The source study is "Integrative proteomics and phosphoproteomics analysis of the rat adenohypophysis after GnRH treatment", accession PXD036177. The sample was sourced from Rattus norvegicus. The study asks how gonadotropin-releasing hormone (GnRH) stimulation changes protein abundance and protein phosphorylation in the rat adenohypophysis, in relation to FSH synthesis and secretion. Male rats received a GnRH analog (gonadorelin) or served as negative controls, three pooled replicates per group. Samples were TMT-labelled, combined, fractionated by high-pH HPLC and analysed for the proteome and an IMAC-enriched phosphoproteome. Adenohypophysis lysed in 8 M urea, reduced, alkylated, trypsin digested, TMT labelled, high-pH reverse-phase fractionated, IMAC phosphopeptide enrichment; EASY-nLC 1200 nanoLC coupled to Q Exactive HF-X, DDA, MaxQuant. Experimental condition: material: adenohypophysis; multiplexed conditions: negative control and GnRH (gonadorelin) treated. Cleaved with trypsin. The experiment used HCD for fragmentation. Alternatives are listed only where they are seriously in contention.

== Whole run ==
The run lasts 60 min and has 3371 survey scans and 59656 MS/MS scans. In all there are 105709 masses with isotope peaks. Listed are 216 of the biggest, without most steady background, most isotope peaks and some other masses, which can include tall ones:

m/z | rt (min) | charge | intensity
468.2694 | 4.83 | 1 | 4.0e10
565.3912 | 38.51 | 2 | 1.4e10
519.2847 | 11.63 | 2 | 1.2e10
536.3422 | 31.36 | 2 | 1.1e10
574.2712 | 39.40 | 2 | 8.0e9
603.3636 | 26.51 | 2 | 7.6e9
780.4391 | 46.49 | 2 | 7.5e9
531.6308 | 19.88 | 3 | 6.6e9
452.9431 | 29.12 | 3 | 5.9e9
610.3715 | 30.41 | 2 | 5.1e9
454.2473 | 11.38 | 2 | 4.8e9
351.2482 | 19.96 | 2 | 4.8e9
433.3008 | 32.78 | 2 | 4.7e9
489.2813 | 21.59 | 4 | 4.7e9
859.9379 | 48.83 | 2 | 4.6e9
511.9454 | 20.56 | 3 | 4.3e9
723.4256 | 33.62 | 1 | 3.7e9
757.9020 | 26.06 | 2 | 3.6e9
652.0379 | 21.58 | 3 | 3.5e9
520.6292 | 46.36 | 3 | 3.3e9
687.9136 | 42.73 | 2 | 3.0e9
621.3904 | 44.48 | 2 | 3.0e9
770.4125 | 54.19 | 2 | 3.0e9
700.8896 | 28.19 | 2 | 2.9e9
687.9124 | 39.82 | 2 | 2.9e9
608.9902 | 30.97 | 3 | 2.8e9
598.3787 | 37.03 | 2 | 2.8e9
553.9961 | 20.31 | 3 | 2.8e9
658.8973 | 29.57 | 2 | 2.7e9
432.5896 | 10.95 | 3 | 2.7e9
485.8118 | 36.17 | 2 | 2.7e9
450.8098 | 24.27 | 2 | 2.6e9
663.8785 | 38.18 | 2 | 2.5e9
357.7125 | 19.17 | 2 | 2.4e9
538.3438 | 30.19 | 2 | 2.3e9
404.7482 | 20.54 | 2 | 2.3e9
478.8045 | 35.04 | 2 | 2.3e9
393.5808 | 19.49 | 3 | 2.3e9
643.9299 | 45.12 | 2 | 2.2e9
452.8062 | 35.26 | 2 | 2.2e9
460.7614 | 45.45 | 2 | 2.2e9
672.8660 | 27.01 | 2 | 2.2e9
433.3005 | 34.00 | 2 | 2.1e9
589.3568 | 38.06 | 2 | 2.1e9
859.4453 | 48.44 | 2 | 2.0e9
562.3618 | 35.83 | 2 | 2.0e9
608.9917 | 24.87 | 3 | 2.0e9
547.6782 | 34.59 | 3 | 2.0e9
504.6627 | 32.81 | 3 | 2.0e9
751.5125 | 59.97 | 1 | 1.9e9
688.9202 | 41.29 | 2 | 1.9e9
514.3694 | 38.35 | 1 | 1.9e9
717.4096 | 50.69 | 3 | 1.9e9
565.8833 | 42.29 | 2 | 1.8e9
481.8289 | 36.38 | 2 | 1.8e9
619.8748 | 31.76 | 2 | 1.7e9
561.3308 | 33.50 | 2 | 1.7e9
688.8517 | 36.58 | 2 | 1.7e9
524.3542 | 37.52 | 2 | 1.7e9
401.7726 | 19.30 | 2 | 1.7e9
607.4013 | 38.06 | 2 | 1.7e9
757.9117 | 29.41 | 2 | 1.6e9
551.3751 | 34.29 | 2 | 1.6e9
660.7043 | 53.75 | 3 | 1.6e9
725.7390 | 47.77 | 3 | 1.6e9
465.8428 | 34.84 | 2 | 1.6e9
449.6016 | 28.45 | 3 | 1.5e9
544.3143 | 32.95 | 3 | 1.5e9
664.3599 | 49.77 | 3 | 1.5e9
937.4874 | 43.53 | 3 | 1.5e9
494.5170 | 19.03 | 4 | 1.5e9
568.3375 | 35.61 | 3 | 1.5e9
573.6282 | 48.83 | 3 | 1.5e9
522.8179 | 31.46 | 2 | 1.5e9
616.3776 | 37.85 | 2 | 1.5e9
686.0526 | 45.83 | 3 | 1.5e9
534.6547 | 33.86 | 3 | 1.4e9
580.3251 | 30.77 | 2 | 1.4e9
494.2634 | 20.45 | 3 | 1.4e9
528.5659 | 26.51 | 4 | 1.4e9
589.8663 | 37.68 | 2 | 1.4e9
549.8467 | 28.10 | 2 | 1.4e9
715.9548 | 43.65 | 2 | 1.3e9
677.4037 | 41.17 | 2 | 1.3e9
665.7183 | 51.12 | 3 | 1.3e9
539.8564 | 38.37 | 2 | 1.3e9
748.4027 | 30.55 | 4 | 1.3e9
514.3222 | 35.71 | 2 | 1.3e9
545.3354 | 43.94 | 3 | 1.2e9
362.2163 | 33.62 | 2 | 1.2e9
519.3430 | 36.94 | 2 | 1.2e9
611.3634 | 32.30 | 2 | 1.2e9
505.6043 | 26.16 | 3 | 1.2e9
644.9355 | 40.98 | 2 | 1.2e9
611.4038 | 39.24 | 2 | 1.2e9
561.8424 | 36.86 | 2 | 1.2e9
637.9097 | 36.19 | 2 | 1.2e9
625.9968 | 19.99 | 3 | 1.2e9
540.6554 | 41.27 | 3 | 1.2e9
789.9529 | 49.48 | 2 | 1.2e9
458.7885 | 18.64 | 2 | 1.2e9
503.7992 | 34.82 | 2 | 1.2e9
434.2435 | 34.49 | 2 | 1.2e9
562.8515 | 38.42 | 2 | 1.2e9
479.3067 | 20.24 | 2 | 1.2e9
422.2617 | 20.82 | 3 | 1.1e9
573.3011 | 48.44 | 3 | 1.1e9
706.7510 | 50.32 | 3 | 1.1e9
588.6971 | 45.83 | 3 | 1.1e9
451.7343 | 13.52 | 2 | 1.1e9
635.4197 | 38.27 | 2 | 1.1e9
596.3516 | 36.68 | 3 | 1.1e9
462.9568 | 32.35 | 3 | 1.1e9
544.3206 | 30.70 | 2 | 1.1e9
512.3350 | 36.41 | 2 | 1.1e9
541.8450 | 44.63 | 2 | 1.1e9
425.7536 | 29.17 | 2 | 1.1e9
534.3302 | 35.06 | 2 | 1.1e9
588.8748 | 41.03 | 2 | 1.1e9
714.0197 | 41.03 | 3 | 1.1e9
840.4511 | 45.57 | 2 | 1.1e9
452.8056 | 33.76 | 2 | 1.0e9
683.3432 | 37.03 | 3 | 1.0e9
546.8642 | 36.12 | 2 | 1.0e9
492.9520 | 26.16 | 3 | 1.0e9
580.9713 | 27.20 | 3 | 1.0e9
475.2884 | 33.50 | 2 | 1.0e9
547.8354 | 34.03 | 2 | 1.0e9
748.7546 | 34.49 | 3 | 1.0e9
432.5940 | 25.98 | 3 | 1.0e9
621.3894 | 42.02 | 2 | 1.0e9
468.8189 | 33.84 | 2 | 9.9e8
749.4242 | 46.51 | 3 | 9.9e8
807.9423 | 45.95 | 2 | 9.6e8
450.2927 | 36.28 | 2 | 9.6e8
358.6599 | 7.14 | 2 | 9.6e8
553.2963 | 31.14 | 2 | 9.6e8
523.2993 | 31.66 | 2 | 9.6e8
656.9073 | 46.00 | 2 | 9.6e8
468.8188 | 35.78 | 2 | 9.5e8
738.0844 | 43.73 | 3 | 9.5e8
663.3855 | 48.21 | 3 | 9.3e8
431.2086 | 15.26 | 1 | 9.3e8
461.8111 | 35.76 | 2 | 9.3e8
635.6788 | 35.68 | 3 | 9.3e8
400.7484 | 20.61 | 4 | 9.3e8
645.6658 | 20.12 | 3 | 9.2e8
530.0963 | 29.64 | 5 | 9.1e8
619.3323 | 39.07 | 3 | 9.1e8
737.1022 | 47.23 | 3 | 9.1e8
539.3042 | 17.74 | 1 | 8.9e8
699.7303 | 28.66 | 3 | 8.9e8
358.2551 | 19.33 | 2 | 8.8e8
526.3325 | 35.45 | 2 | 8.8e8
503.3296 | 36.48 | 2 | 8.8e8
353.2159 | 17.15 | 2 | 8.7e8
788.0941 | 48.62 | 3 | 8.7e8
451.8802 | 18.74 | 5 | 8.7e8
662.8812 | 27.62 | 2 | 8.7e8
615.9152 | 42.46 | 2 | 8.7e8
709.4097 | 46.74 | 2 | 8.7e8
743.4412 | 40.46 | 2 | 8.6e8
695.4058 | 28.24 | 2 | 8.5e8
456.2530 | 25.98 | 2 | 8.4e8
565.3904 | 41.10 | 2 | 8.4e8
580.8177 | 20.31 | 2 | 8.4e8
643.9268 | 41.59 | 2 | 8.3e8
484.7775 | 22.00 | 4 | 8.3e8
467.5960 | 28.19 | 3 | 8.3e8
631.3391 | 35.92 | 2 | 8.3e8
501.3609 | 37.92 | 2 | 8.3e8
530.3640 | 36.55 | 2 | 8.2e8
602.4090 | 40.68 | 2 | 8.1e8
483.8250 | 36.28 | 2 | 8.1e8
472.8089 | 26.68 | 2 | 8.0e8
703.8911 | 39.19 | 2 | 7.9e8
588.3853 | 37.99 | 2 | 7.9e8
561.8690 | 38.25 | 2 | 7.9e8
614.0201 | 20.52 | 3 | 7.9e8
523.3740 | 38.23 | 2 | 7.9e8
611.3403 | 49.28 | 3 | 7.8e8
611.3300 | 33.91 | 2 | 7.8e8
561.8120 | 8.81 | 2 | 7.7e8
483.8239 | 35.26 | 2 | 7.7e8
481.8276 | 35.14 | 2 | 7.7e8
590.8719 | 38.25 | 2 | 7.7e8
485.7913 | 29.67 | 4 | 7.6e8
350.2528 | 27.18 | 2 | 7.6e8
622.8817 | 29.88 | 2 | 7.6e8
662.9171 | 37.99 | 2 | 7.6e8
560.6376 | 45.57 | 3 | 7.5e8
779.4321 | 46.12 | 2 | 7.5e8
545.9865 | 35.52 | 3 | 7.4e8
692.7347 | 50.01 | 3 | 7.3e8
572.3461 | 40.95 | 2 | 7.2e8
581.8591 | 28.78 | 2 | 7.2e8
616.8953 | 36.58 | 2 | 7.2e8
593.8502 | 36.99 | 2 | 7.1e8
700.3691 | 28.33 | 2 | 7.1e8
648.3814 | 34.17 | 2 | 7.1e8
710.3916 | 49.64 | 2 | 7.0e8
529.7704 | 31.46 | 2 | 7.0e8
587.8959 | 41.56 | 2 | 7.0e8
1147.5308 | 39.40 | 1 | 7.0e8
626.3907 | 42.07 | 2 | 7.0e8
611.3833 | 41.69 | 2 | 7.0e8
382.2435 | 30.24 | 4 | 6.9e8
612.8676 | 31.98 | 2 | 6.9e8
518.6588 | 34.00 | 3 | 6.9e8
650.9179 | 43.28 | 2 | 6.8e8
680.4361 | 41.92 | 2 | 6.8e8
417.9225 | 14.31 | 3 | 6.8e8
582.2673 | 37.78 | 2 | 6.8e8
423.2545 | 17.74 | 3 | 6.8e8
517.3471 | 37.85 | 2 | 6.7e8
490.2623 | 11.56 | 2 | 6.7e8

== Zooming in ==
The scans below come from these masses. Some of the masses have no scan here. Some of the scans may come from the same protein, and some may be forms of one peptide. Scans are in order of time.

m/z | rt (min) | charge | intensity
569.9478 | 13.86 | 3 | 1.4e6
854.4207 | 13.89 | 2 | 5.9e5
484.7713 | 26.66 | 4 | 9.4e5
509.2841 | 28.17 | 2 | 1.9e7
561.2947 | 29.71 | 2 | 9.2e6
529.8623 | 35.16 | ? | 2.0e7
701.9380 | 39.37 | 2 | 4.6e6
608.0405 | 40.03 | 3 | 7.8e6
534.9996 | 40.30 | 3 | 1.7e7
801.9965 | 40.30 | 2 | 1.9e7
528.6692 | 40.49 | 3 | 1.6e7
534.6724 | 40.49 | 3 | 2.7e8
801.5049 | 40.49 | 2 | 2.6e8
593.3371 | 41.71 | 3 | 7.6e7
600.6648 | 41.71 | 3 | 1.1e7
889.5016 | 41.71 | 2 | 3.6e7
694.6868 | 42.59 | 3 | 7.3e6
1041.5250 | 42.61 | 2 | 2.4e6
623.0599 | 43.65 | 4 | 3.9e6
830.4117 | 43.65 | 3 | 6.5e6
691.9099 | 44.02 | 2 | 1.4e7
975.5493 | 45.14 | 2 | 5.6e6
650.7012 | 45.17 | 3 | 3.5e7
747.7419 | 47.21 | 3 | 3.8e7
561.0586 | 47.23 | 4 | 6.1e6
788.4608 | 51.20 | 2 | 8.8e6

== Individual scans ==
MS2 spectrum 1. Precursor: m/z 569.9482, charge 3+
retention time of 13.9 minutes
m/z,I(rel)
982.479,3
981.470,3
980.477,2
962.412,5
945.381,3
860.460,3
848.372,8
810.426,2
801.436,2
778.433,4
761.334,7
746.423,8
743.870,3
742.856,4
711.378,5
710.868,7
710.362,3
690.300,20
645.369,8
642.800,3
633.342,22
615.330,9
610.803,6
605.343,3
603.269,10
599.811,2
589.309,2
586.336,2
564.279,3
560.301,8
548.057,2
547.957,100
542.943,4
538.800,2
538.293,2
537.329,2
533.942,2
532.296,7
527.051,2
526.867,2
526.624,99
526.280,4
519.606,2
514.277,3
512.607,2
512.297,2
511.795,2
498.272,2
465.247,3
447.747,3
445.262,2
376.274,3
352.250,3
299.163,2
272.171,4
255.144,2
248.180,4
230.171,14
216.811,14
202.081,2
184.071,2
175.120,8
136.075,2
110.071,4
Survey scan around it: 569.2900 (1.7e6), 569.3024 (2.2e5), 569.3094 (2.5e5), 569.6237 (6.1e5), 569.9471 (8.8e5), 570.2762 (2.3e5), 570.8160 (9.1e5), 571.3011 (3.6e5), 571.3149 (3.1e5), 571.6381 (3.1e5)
Proposed peptide: (+229.16)-ASGSTLNSASGNC(+57.02)PR (confidence 0.99)
Source protein: DDB1- and CUL4-associated factor 5 (Dcaf5, A6HCI8)
Marked peaks: 175.120 (y1), 230.171 (intact tag), 255.144 (y2-17), 272.171 (y2), 445.262 (b3), 514.277 (b4-18), 532.296 (b4), 564.279 (parent-17^3+), 603.269 (y5), 605.343 (a5), 615.330 (b5-18), 633.342 (b5), 690.300 (y6), 746.423 (b6), 761.334 (y7), 848.372 (y8), 860.460 (b7), 945.381 (y9-17), 962.412 (y9)

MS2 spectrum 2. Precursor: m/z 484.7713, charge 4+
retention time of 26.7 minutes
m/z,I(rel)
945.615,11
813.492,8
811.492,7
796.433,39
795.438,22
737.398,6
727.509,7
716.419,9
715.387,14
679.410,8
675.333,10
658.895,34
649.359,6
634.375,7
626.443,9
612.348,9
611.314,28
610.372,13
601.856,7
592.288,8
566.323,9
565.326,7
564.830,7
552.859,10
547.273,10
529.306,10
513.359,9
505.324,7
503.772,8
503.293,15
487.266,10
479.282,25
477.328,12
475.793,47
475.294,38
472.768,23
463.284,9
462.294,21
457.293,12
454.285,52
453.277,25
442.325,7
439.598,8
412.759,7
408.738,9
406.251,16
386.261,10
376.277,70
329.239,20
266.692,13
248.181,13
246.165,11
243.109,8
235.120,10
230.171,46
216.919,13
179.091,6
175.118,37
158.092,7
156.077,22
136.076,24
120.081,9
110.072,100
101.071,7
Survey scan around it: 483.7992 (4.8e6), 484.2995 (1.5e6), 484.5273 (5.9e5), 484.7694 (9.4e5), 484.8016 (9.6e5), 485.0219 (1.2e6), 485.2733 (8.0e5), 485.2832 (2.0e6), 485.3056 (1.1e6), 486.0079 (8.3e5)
Proposed peptide: no peptide assigned

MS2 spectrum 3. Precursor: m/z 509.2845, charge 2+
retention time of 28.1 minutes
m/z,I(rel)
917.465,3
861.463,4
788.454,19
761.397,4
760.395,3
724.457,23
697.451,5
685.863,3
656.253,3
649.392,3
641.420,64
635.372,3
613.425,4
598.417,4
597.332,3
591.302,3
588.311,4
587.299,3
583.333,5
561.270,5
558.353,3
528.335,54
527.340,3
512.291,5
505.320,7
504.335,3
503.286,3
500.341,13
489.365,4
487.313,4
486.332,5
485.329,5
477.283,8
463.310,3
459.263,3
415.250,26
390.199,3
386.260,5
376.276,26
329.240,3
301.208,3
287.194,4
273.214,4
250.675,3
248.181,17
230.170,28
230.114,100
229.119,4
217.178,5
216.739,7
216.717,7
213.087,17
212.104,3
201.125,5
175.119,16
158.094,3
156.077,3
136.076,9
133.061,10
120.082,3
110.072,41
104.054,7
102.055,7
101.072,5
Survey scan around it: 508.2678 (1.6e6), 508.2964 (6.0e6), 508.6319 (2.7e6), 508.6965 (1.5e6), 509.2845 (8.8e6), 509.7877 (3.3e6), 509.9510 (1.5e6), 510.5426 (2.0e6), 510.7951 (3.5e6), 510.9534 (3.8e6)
Proposed peptide: (+229.16)-GQILM(+15.99)PN (confidence 0.99)
Source protein: Large ribosomal subunit protein eL32 (Rpl32, P62912)
Marked peaks: 101.072 (imm Q), 104.054 (imm M), 133.061 (y1), 212.104 (y2-18), 213.087 (y2-17), 230.114 (y2), 230.170 (intact tag), 287.194 (b1), 415.250 (b2), 477.283 (parent-64^2+), 500.341 (a3), 528.335 (b3), 613.425 (a4), 641.420 (b4), 724.457 (b5-64), 788.454 (b5)

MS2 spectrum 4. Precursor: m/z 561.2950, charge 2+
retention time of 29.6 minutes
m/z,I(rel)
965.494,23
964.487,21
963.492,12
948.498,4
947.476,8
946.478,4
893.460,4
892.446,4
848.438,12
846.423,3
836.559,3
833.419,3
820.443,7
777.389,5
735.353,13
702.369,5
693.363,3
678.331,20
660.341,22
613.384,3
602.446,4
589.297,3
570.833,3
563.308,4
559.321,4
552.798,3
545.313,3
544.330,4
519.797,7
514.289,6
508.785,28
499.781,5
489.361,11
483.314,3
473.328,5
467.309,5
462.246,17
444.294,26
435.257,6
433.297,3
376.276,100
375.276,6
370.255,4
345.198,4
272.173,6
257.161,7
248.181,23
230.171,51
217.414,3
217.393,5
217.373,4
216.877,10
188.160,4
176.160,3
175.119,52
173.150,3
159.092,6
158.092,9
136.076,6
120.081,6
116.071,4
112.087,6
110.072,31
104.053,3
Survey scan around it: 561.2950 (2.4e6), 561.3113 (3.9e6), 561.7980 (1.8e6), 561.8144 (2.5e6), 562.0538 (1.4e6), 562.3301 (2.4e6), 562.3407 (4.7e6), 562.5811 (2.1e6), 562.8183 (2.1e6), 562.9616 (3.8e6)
Proposed peptide: (+229.16)-DSLDWTR (confidence 0.90)
Source protein: Bifunctional arginine demethylase and lysyl-hydroxylase JMJD6 (Jmjd6, Q6AYK2)
Marked peaks: 112.087 (imm R-17), 158.092 (y1-17), 159.092 (imm W), 175.119 (y1), 230.171 (intact tag), 345.198 (b1), 462.246 (y3), 545.313 (b3), 660.341 (b4), 777.389 (y6), 846.423 (b5), 947.476 (b6)

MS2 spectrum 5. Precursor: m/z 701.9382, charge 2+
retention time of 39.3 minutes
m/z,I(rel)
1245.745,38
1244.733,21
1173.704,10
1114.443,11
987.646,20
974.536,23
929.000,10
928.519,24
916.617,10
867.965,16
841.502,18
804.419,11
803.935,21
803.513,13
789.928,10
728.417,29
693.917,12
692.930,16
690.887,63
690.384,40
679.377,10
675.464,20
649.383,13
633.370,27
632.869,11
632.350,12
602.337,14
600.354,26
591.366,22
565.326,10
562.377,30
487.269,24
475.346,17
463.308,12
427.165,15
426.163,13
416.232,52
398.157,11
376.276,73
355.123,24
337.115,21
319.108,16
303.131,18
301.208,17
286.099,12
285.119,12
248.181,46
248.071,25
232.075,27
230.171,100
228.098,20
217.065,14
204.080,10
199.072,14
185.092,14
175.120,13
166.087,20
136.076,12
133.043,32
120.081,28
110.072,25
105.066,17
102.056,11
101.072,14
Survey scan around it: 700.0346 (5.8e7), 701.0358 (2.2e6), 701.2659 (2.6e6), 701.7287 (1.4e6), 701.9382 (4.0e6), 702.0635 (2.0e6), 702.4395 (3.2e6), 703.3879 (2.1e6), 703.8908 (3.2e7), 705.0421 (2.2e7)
Proposed peptide: (+229.16)-ADALQLSVK(+229.16) (confidence 0.99)
Source protein: Bifunctional arginine demethylase and lysyl-hydroxylase JMJD6 (Jmjd6, Q6AYK2)
Marked peaks: 101.072 (imm Q), 230.171 (intact tag), 301.208 (b1), 376.276 (y1), 416.232 (b2), 475.346 (y2), 487.269 (b3), 562.377 (y3), 600.354 (b4), 675.464 (y4), 692.930 (parent-18^2+), 728.417 (b5), 803.513 (y5), 841.502 (b6), 916.617 (y6), 928.519 (b7), 987.646 (y7)

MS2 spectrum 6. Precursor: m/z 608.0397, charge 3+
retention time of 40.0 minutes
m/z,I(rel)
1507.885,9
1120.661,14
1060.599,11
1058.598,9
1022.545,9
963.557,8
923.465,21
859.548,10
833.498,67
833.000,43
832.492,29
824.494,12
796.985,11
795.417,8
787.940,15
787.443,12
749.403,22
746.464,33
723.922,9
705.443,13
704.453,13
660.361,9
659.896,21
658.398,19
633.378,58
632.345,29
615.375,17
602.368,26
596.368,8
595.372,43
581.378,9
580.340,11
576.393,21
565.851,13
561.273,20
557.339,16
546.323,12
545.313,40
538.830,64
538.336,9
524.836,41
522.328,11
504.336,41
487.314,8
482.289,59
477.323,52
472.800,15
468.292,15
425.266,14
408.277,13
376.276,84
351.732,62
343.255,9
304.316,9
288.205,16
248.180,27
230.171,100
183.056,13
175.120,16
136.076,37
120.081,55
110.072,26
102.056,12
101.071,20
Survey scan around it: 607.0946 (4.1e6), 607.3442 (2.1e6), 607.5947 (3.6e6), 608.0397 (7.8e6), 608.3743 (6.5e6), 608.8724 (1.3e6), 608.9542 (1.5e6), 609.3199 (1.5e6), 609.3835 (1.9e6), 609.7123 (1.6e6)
Proposed peptide: (+229.16)-K(+229.16)DFNLLEQK(+229.16) (confidence 0.99)
Source protein: Laminin subunit alpha-4 (Lama4, F1LTF8)
Marked peaks: 101.071 (imm Q), 102.056 (imm E), 120.081 (imm F), 230.171 (intact tag), 351.732 (b2^2+), 376.276 (y1), 425.266 (b3^2+), 482.289 (b4^2+), 487.314 (y2-17), 504.336 (y2), 538.830 (b5^2+), 595.372 (b6^2+), 602.368 (parent-17^3+), 615.375 (y3-18), 633.378 (y3), 659.896 (b7^2+), 723.922 (b8^2+), 746.464 (y4), 832.492 (b3-17), 859.548 (y5), 1120.661 (y7)
Likely co-fragmented peptide: (+229.16)-LSSDYQVVQVTK(+229.16)/3 at m/z 609.02, with 477.323 (y2), 576.393 (y3), 632.345 (b4), 704.453 (y4), 923.465 (b6), 1022.545 (b7)

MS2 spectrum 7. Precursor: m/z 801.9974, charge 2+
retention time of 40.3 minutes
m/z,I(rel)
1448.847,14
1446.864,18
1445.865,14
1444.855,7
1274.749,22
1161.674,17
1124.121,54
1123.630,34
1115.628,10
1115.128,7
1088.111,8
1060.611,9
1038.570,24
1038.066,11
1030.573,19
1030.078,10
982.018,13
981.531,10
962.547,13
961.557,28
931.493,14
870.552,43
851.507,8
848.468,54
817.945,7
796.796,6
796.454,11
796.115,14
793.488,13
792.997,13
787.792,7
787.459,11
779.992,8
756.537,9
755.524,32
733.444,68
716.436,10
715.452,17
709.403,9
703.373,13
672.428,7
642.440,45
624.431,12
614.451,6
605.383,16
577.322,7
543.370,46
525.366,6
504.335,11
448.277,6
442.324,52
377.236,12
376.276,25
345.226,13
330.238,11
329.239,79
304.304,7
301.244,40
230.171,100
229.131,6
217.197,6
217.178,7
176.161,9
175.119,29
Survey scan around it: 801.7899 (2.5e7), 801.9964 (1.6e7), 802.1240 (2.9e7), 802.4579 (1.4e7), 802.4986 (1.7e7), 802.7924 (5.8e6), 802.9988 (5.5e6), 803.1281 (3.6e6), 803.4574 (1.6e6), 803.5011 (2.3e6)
Proposed peptide: (+229.16)-VLTVIN(+0.98)QTQK(+229.16) (confidence 0.99)
Source protein: Large ribosomal subunit protein uL29 (Rpl35, P17078)
Marked peaks: 230.171 (intact tag), 301.244 (a1), 329.239 (b1), 376.276 (y1), 442.324 (b2), 504.335 (y2), 525.366 (b3-18), 543.370 (b3), 605.383 (y3), 624.431 (b4-18), 642.440 (b4), 733.444 (y4), 755.524 (b5), 792.997 (parent-18^2+), 793.488 (parent-17^2+), 848.468 (y5), 870.552 (b6), 961.557 (y6), 1060.611 (y7), 1161.674 (y8), 1274.749 (y9)

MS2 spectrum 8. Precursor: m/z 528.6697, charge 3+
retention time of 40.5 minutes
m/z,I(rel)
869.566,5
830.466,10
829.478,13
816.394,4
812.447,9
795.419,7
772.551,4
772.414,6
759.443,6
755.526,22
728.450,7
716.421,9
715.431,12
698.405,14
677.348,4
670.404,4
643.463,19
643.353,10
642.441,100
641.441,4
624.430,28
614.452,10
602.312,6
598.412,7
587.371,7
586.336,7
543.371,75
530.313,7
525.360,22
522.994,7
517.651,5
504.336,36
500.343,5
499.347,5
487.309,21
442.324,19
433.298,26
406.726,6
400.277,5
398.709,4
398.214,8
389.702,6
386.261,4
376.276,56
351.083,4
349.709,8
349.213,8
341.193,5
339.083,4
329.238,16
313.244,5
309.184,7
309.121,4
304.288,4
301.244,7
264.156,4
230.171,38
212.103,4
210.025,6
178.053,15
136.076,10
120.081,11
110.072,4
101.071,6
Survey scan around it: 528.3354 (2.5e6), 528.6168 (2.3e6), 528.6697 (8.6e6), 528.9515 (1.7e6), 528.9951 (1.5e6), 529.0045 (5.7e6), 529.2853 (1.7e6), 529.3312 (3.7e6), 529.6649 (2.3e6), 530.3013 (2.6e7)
Compared with scan 7, this peptide measures about 18.99 Da lighter. Shared peaks include scan 7's b1, b2, b3, b4, b5, y1 and y2. Moved by the same mass: scan 7's y5 to 829.478.
Proposed peptide: (+229.16)-VLTVINQT(-18.01)QK(+229.16) (confidence 0.90)
Source protein: Large ribosomal subunit protein uL29 (Rpl35, P17078)
Marked peaks: 101.071 (imm Q), 212.103 (int(QT(-18.01))), 230.171 (intact tag), 301.244 (a1), 329.238 (b1), 349.213 (y4-18^2+), 349.709 (y4-17^2+), 376.276 (y1), 406.726 (y5-17^2+), 442.324 (b2), 487.309 (y2-17), 504.336 (y2), 522.994 (parent-17^3+), 525.360 (b3-18), 543.371 (b3), 587.371 (y3), 624.430 (b4-18), 642.441 (b4), 698.405 (y4-17), 715.431 (y4), 755.526 (b5), 812.447 (y5-17), 829.478 (y5), 869.566 (b6)

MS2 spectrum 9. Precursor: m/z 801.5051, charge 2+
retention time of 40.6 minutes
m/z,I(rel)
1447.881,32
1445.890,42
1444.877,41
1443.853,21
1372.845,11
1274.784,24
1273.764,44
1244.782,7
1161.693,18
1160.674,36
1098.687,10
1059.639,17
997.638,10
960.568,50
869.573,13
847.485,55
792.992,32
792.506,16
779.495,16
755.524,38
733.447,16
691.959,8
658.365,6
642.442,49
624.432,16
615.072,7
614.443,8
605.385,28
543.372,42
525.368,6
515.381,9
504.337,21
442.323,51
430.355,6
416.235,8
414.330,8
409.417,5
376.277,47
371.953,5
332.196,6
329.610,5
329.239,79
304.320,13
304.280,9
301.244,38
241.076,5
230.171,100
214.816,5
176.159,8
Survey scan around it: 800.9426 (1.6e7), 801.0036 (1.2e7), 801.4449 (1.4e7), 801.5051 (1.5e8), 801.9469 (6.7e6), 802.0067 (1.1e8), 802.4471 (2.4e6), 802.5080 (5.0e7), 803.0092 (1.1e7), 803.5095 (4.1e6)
Against scan 7, the neutral mass is about 0.98 Da lighter. Recurring here: that scan's b2, b3, b4, b5, y1, y2, y3 and y4. Moved by the same mass: scan 7's b6 to 869.573, y5 to 847.485, y6 to 960.568, y7 to 1059.639, y8 to 1160.674.
Proposed peptide: (+229.16)-VLTVINQTQK(+229.16) (confidence 0.99)
Source protein: Large ribosomal subunit protein uL29 (Rpl35, P17078)
Marked peaks: 230.171 (intact tag), 301.244 (a1), 329.239 (b1), 376.277 (y1), 414.330 (a2), 442.323 (b2), 504.337 (y2), 515.381 (a3), 525.368 (b3-18), 543.372 (b3), 605.385 (y3), 614.443 (a4), 624.432 (b4-18), 642.442 (b4), 733.447 (y4), 755.524 (b5), 792.506 (parent-18^2+), 792.992 (parent-17^2+), 847.485 (y5), 869.573 (b6), 960.568 (y6), 997.638 (b7), 1059.639 (y7), 1098.687 (b8), 1160.674 (y8), 1273.764 (y9)

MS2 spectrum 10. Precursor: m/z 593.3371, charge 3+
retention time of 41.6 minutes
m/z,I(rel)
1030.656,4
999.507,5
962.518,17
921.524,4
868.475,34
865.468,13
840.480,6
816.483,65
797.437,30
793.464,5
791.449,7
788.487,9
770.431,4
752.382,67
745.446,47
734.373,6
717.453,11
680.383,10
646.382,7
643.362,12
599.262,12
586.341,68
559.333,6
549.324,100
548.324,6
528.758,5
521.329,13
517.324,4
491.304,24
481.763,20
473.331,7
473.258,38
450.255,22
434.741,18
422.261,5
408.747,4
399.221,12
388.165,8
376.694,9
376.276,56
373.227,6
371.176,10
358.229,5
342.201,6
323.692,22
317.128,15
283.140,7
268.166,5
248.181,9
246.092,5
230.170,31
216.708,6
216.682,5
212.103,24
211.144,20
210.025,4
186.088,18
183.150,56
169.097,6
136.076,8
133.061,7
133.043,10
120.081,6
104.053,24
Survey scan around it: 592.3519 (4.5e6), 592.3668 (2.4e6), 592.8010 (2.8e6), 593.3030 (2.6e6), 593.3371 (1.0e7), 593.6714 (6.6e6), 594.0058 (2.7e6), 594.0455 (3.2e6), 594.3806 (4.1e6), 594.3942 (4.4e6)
Proposed peptide: (+229.16)-GYVPVAPIC(+57.02)TDK(+229.16) (confidence 0.99)
Source protein: Putative protein-lysine deacylase ABHD14B (Abhd14b, Q6DGG1)
Marked peaks: 133.043 (imm C(cam)), 136.076 (imm Y), 169.097 (int(AP)), 183.150 (int(PI-28)), 211.144 (int(PI)), 230.170 (intact tag), 268.166 (int(PVA)), 371.176 (int(PIC(+57.02))), 376.276 (y1), 376.694 (y4^2+), 422.261 (a2), 450.255 (b2), 481.763 (y6^2+), 491.304 (y2), 521.329 (a3), 549.324 (b3), 646.382 (b4), 717.453 (a5), 734.373 (y4-18), 745.446 (b5), 752.382 (y4), 788.487 (a6), 816.483 (b6), 865.468 (y5), 962.518 (y6)

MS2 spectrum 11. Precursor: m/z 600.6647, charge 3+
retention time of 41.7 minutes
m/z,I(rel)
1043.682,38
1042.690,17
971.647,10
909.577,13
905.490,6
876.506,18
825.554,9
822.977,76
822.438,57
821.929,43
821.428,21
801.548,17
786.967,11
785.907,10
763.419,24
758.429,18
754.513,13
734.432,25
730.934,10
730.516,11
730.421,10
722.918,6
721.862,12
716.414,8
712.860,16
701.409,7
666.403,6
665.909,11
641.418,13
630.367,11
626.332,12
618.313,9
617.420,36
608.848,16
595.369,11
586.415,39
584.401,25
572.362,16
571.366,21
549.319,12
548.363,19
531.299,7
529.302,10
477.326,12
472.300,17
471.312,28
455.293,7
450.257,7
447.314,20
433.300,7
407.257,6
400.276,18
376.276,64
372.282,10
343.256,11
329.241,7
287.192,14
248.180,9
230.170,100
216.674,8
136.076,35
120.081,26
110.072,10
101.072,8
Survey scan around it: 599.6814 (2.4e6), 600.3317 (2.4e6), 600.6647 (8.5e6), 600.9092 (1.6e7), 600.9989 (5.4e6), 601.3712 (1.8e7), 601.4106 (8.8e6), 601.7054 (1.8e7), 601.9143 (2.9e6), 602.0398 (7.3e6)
Proposed peptide: not identified

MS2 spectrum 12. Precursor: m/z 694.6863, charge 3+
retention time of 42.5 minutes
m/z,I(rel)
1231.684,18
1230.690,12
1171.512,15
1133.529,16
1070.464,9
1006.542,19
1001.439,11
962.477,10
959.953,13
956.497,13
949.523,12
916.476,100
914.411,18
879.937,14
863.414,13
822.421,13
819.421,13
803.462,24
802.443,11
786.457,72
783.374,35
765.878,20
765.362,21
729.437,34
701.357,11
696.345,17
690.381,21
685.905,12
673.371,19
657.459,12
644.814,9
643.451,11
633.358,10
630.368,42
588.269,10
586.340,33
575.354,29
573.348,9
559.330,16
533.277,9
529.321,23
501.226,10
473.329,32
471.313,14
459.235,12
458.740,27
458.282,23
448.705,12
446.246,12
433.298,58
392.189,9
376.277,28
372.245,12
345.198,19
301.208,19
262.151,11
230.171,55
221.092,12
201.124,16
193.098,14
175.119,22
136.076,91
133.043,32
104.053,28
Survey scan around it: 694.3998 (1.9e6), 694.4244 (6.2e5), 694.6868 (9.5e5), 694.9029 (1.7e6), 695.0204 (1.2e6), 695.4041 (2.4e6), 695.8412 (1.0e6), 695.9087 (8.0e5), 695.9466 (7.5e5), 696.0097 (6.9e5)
Proposed peptide: (+229.16)-ETLGVGYGC(+57.02)PEDSLISR (confidence 0.99)
Source protein: Laminin subunit alpha-4 (Lama4, F1LTF8)
Marked peaks: 133.043 (imm C(cam)), 136.076 (imm Y), 175.119 (y1), 230.171 (intact tag), 262.151 (y2), 458.740 (y8^2+), 573.348 (b3), 575.354 (y5), 630.368 (b4), 690.381 (y6), 729.437 (b5), 786.457 (b6), 819.421 (y7), 916.476 (y8), 949.523 (b7), 1006.542 (b8), 1133.529 (y10)

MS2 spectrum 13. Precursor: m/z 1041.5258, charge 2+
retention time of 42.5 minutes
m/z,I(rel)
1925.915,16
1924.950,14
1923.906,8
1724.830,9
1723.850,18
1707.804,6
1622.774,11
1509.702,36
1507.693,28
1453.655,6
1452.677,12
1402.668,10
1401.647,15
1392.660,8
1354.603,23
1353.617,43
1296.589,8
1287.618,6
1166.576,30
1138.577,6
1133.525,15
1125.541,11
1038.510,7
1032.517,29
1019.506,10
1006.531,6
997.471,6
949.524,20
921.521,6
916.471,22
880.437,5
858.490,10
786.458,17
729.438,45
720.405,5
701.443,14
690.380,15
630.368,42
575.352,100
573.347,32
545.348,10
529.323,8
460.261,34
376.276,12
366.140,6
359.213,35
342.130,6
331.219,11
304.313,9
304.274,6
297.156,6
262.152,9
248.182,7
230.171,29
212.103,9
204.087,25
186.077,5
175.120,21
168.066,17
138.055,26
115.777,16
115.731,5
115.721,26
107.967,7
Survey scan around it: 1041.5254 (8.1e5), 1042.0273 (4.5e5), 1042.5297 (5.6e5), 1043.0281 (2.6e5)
The same neutral mass as scan 12, at another charge and at about the same time. Shared peaks include scan 12's b7, b8, y1, y2, y5, y6, y8 and y10.
Proposed peptide: (+229.16)-ETLGVGYGC(+57.02)PEDSLISR (confidence 0.99)
Source protein: Laminin subunit alpha-4 (Lama4, F1LTF8)
Marked peaks: 175.120 (y1), 230.171 (intact tag), 262.152 (y2), 331.219 (a1), 342.130 (int(PED)), 359.213 (b1), 460.261 (b2), 545.348 (a3), 573.347 (b3), 575.352 (y5), 630.368 (b4), 690.380 (y6), 701.443 (a5), 729.438 (b5), 786.458 (b6), 916.471 (y8), 921.521 (a7), 949.524 (b7), 1006.531 (b8), 1032.517 (parent-18^2+), 1133.525 (y10), 1138.577 (a9), 1166.576 (b9), 1296.589 (y11), 1353.617 (y12), 1392.660 (b11), 1452.677 (y13), 1507.693 (b12), 1509.702 (y14), 1622.774 (y15), 1707.804 (b14), 1723.850 (y16)

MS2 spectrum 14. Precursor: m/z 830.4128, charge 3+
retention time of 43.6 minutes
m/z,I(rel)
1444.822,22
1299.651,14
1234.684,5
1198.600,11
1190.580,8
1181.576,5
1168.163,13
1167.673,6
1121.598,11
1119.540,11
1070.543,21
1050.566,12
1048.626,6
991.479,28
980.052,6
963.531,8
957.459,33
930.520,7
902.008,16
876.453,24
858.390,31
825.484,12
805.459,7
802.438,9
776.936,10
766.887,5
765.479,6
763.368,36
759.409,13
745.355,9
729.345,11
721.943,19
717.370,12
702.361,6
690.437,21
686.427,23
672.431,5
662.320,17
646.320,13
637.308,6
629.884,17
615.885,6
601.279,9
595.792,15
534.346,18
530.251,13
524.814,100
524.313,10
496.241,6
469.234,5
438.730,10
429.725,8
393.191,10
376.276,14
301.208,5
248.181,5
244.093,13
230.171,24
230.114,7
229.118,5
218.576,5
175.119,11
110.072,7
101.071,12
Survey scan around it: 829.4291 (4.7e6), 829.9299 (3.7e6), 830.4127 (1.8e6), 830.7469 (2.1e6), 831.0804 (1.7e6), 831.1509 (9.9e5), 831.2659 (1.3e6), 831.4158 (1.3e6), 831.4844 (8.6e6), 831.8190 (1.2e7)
Proposed peptide: (+229.16)-ESTDTIDQATQLVEQAHSMR (confidence 0.99)
Source protein: Laminin subunit alpha-4 (Lama4, F1LTF8)
Marked peaks: 101.071 (imm Q), 110.072 (imm H), 175.119 (y1), 230.171 (intact tag), 393.191 (y3), 530.251 (y4), 662.320 (b4), 729.345 (y6), 745.355 (b5-18), 763.368 (b5), 858.390 (y7), 876.453 (b6), 957.459 (y8), 991.479 (b7), 1070.543 (y9), 1119.540 (b8), 1181.576 (y10-17), 1190.580 (b9), 1198.600 (y10), 1299.651 (y11)

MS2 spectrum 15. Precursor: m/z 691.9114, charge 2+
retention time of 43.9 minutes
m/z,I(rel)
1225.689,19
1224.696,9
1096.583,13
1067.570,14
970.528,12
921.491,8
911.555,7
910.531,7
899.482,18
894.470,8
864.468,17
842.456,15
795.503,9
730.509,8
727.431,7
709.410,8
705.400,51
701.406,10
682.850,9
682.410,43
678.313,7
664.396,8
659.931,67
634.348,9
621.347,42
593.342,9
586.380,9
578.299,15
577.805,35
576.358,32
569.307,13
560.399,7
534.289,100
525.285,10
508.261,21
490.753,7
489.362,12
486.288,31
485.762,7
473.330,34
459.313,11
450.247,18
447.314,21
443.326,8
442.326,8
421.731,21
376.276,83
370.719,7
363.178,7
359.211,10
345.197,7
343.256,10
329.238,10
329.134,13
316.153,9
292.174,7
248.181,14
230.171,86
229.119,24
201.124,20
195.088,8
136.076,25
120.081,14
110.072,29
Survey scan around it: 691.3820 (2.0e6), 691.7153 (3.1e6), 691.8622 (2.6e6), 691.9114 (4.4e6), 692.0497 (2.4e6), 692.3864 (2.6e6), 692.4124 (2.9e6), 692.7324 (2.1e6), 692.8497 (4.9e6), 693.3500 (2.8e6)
Proposed peptide: (+229.16)-EYMGLAIK(+229.16) (confidence 0.90)
Source protein: Laminin subunit alpha-4 (Lama4, F1LTF8)
Marked peaks: 136.076 (imm Y), 230.171 (intact tag), 359.211 (b1), 376.276 (y1), 489.362 (y2), 560.399 (y3), 730.509 (y5), 894.470 (b6)

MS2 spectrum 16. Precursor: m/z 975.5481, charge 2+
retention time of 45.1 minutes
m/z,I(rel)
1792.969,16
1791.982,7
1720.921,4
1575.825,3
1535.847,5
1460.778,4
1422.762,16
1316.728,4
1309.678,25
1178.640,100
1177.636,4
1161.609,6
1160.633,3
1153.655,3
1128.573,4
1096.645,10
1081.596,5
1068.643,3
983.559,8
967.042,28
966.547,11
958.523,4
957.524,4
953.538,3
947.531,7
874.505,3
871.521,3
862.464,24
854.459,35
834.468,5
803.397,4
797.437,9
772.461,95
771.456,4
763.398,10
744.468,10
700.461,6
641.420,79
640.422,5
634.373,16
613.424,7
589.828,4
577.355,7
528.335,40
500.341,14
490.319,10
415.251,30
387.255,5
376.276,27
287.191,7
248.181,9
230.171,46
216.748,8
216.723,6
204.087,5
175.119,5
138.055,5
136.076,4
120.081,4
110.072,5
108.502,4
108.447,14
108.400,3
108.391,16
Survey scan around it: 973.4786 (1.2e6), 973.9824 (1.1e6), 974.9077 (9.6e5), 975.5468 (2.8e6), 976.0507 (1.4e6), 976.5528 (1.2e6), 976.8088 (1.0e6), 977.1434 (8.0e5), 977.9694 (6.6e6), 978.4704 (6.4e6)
Compared with scan 3, this peptide measures about 932.53 Da heavier. Shared peaks include that scan's b1, b2, b3 and b4.
Proposed peptide: (+229.16)-GQILMPNIGYGSNK(+229.16) (confidence 0.99)
Source protein: Large ribosomal subunit protein eL32 (Rpl32, P62912)
Marked peaks: 136.076 (imm Y), 230.171 (intact tag), 287.191 (b1), 376.276 (y1), 387.255 (a2), 415.251 (b2), 490.319 (y2), 500.341 (a3), 528.335 (b3), 577.355 (y3), 589.828 (y9^2+), 613.424 (a4), 634.373 (y4), 641.420 (b4), 744.468 (a5), 772.461 (b5), 797.437 (y5), 854.459 (y6), 966.547 (parent-18^2+), 967.042 (parent-17^2+), 983.559 (b7), 1068.643 (a8), 1096.645 (b8), 1153.655 (b9), 1160.633 (y9-18), 1161.609 (y9-17), 1178.640 (y9), 1309.678 (y10), 1316.728 (b10), 1422.762 (y11), 1460.778 (b12), 1535.847 (y12)

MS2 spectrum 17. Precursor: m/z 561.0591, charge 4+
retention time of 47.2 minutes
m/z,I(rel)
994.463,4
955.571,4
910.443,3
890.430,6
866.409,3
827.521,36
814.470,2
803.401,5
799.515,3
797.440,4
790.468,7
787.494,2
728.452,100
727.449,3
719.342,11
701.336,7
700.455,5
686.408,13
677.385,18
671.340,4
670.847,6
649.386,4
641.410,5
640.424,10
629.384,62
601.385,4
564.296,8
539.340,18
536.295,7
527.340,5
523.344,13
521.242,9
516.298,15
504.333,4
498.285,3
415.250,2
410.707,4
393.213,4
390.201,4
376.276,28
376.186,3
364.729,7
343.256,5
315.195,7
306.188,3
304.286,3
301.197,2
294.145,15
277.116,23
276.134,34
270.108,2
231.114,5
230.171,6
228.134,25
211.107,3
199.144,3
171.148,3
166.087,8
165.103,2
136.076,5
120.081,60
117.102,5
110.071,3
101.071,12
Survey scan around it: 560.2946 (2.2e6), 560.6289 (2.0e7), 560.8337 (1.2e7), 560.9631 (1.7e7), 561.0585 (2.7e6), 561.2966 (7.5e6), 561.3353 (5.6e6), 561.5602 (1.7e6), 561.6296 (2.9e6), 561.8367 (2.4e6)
Proposed peptide: (+229.16)-LPSLFNPGDPDAFHQK(+229.16) (confidence 0.99)
Source protein: Conserved oligomeric Golgi complex subunit 2 (Cog2, A6KJ08)
Marked peaks: 101.071 (imm Q), 110.071 (imm H), 120.081 (imm F), 230.171 (intact tag), 270.108 (int(PGD)), 343.256 (b1), 376.276 (y1), 504.333 (y2), 527.340 (b3), 536.295 (y7^2+), 640.424 (b4), 670.847 (y10^2+), 719.342 (y11-17^2+), 787.494 (b5)

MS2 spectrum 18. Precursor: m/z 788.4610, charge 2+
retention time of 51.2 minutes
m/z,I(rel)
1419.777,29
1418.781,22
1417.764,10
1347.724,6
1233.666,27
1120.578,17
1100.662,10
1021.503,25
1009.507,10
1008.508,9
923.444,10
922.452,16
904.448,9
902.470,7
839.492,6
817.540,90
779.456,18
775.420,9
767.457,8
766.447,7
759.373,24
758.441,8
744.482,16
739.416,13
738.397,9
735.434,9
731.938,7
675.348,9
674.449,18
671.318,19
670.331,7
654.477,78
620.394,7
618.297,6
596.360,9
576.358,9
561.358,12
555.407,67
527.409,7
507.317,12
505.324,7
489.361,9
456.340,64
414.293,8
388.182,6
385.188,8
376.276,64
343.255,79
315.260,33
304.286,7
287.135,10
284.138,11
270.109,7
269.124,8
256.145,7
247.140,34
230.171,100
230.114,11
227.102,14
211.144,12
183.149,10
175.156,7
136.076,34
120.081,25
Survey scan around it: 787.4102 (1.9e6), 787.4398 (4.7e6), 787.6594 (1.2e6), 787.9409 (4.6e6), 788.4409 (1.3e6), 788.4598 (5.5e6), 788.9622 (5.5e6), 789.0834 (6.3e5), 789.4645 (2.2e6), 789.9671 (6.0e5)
Proposed peptide: unassigned

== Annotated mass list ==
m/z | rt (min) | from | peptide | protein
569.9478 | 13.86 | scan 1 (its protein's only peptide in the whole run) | (+229.16)-ASGSTLNSASGNC(+57.02)PR | Dcaf5 (rests on one peptide)
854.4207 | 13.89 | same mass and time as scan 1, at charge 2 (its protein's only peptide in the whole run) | (+229.16)-ASGSTLNSASGNC(+57.02)PR | Dcaf5 (rests on one peptide)
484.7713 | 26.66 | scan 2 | unknown | -
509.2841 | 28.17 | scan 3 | (+229.16)-GQILM(+15.99)PN | Rpl32
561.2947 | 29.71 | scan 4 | (+229.16)-DSLDWTR | Jmjd6
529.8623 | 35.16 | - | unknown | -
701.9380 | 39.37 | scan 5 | (+229.16)-ADALQLSVK(+229.16) | Jmjd6
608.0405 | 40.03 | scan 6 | (+229.16)-K(+229.16)DFNLLEQK(+229.16) | Lama4
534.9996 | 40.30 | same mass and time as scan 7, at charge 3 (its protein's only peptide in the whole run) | (+229.16)-VLTVIN(+0.98)QTQK(+229.16) | Rpl35 (rests on one peptide)
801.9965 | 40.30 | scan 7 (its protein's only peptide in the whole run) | (+229.16)-VLTVIN(+0.98)QTQK(+229.16) | Rpl35 (rests on one peptide)
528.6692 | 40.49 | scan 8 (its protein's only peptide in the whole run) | (+229.16)-VLTVINQT(-18.01)QK(+229.16) | Rpl35 (rests on one peptide)
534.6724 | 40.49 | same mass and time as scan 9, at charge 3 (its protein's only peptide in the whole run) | (+229.16)-VLTVINQTQK(+229.16) | Rpl35 (rests on one peptide)
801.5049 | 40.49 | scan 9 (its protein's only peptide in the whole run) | (+229.16)-VLTVINQTQK(+229.16) | Rpl35 (rests on one peptide)
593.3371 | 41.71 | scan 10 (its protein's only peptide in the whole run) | (+229.16)-GYVPVAPIC(+57.02)TDK(+229.16) | Abhd14b (rests on one peptide)
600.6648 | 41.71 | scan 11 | unknown | -
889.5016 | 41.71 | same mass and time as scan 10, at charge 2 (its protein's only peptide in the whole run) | (+229.16)-GYVPVAPIC(+57.02)TDK(+229.16) | Abhd14b (rests on one peptide)
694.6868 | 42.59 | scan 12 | (+229.16)-ETLGVGYGC(+57.02)PEDSLISR | Lama4
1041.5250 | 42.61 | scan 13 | (+229.16)-ETLGVGYGC(+57.02)PEDSLISR | Lama4
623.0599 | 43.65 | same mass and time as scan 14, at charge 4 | (+229.16)-ESTDTIDQATQLVEQAHSMR | Lama4
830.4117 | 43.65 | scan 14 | (+229.16)-ESTDTIDQATQLVEQAHSMR | Lama4
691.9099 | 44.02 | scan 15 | (+229.16)-EYMGLAIK(+229.16) | Lama4
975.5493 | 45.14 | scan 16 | (+229.16)-GQILMPNIGYGSNK(+229.16) | Rpl32
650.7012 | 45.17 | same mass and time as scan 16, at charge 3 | (+229.16)-GQILMPNIGYGSNK(+229.16) | Rpl32
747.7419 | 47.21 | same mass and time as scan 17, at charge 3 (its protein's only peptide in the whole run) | (+229.16)-LPSLFNPGDPDAFHQK(+229.16) | Cog2 (rests on one peptide)
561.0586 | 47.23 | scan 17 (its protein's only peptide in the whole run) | (+229.16)-LPSLFNPGDPDAFHQK(+229.16) | Cog2 (rests on one peptide)
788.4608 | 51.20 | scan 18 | unknown | -

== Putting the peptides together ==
- Scans 3 and 16: 2 peptides of Large ribosomal subunit protein eL32 (Rpl32, P62912). These scans cover residues 51-64 of its 135 residues.
- Scans 4 and 5: 2 peptides of Bifunctional arginine demethylase and lysyl-hydroxylase JMJD6 (Jmjd6, Q6AYK2). These scans cover residues 22-28 and 49-57 of its 403 residues.
- Scans 6, 12, 13, 14 and 15: 4 peptides of Laminin subunit alpha-4 (Lama4, F1LTF8). These scans cover residues 366-385, 888-895 and 1205-1230 of its 1817 residues.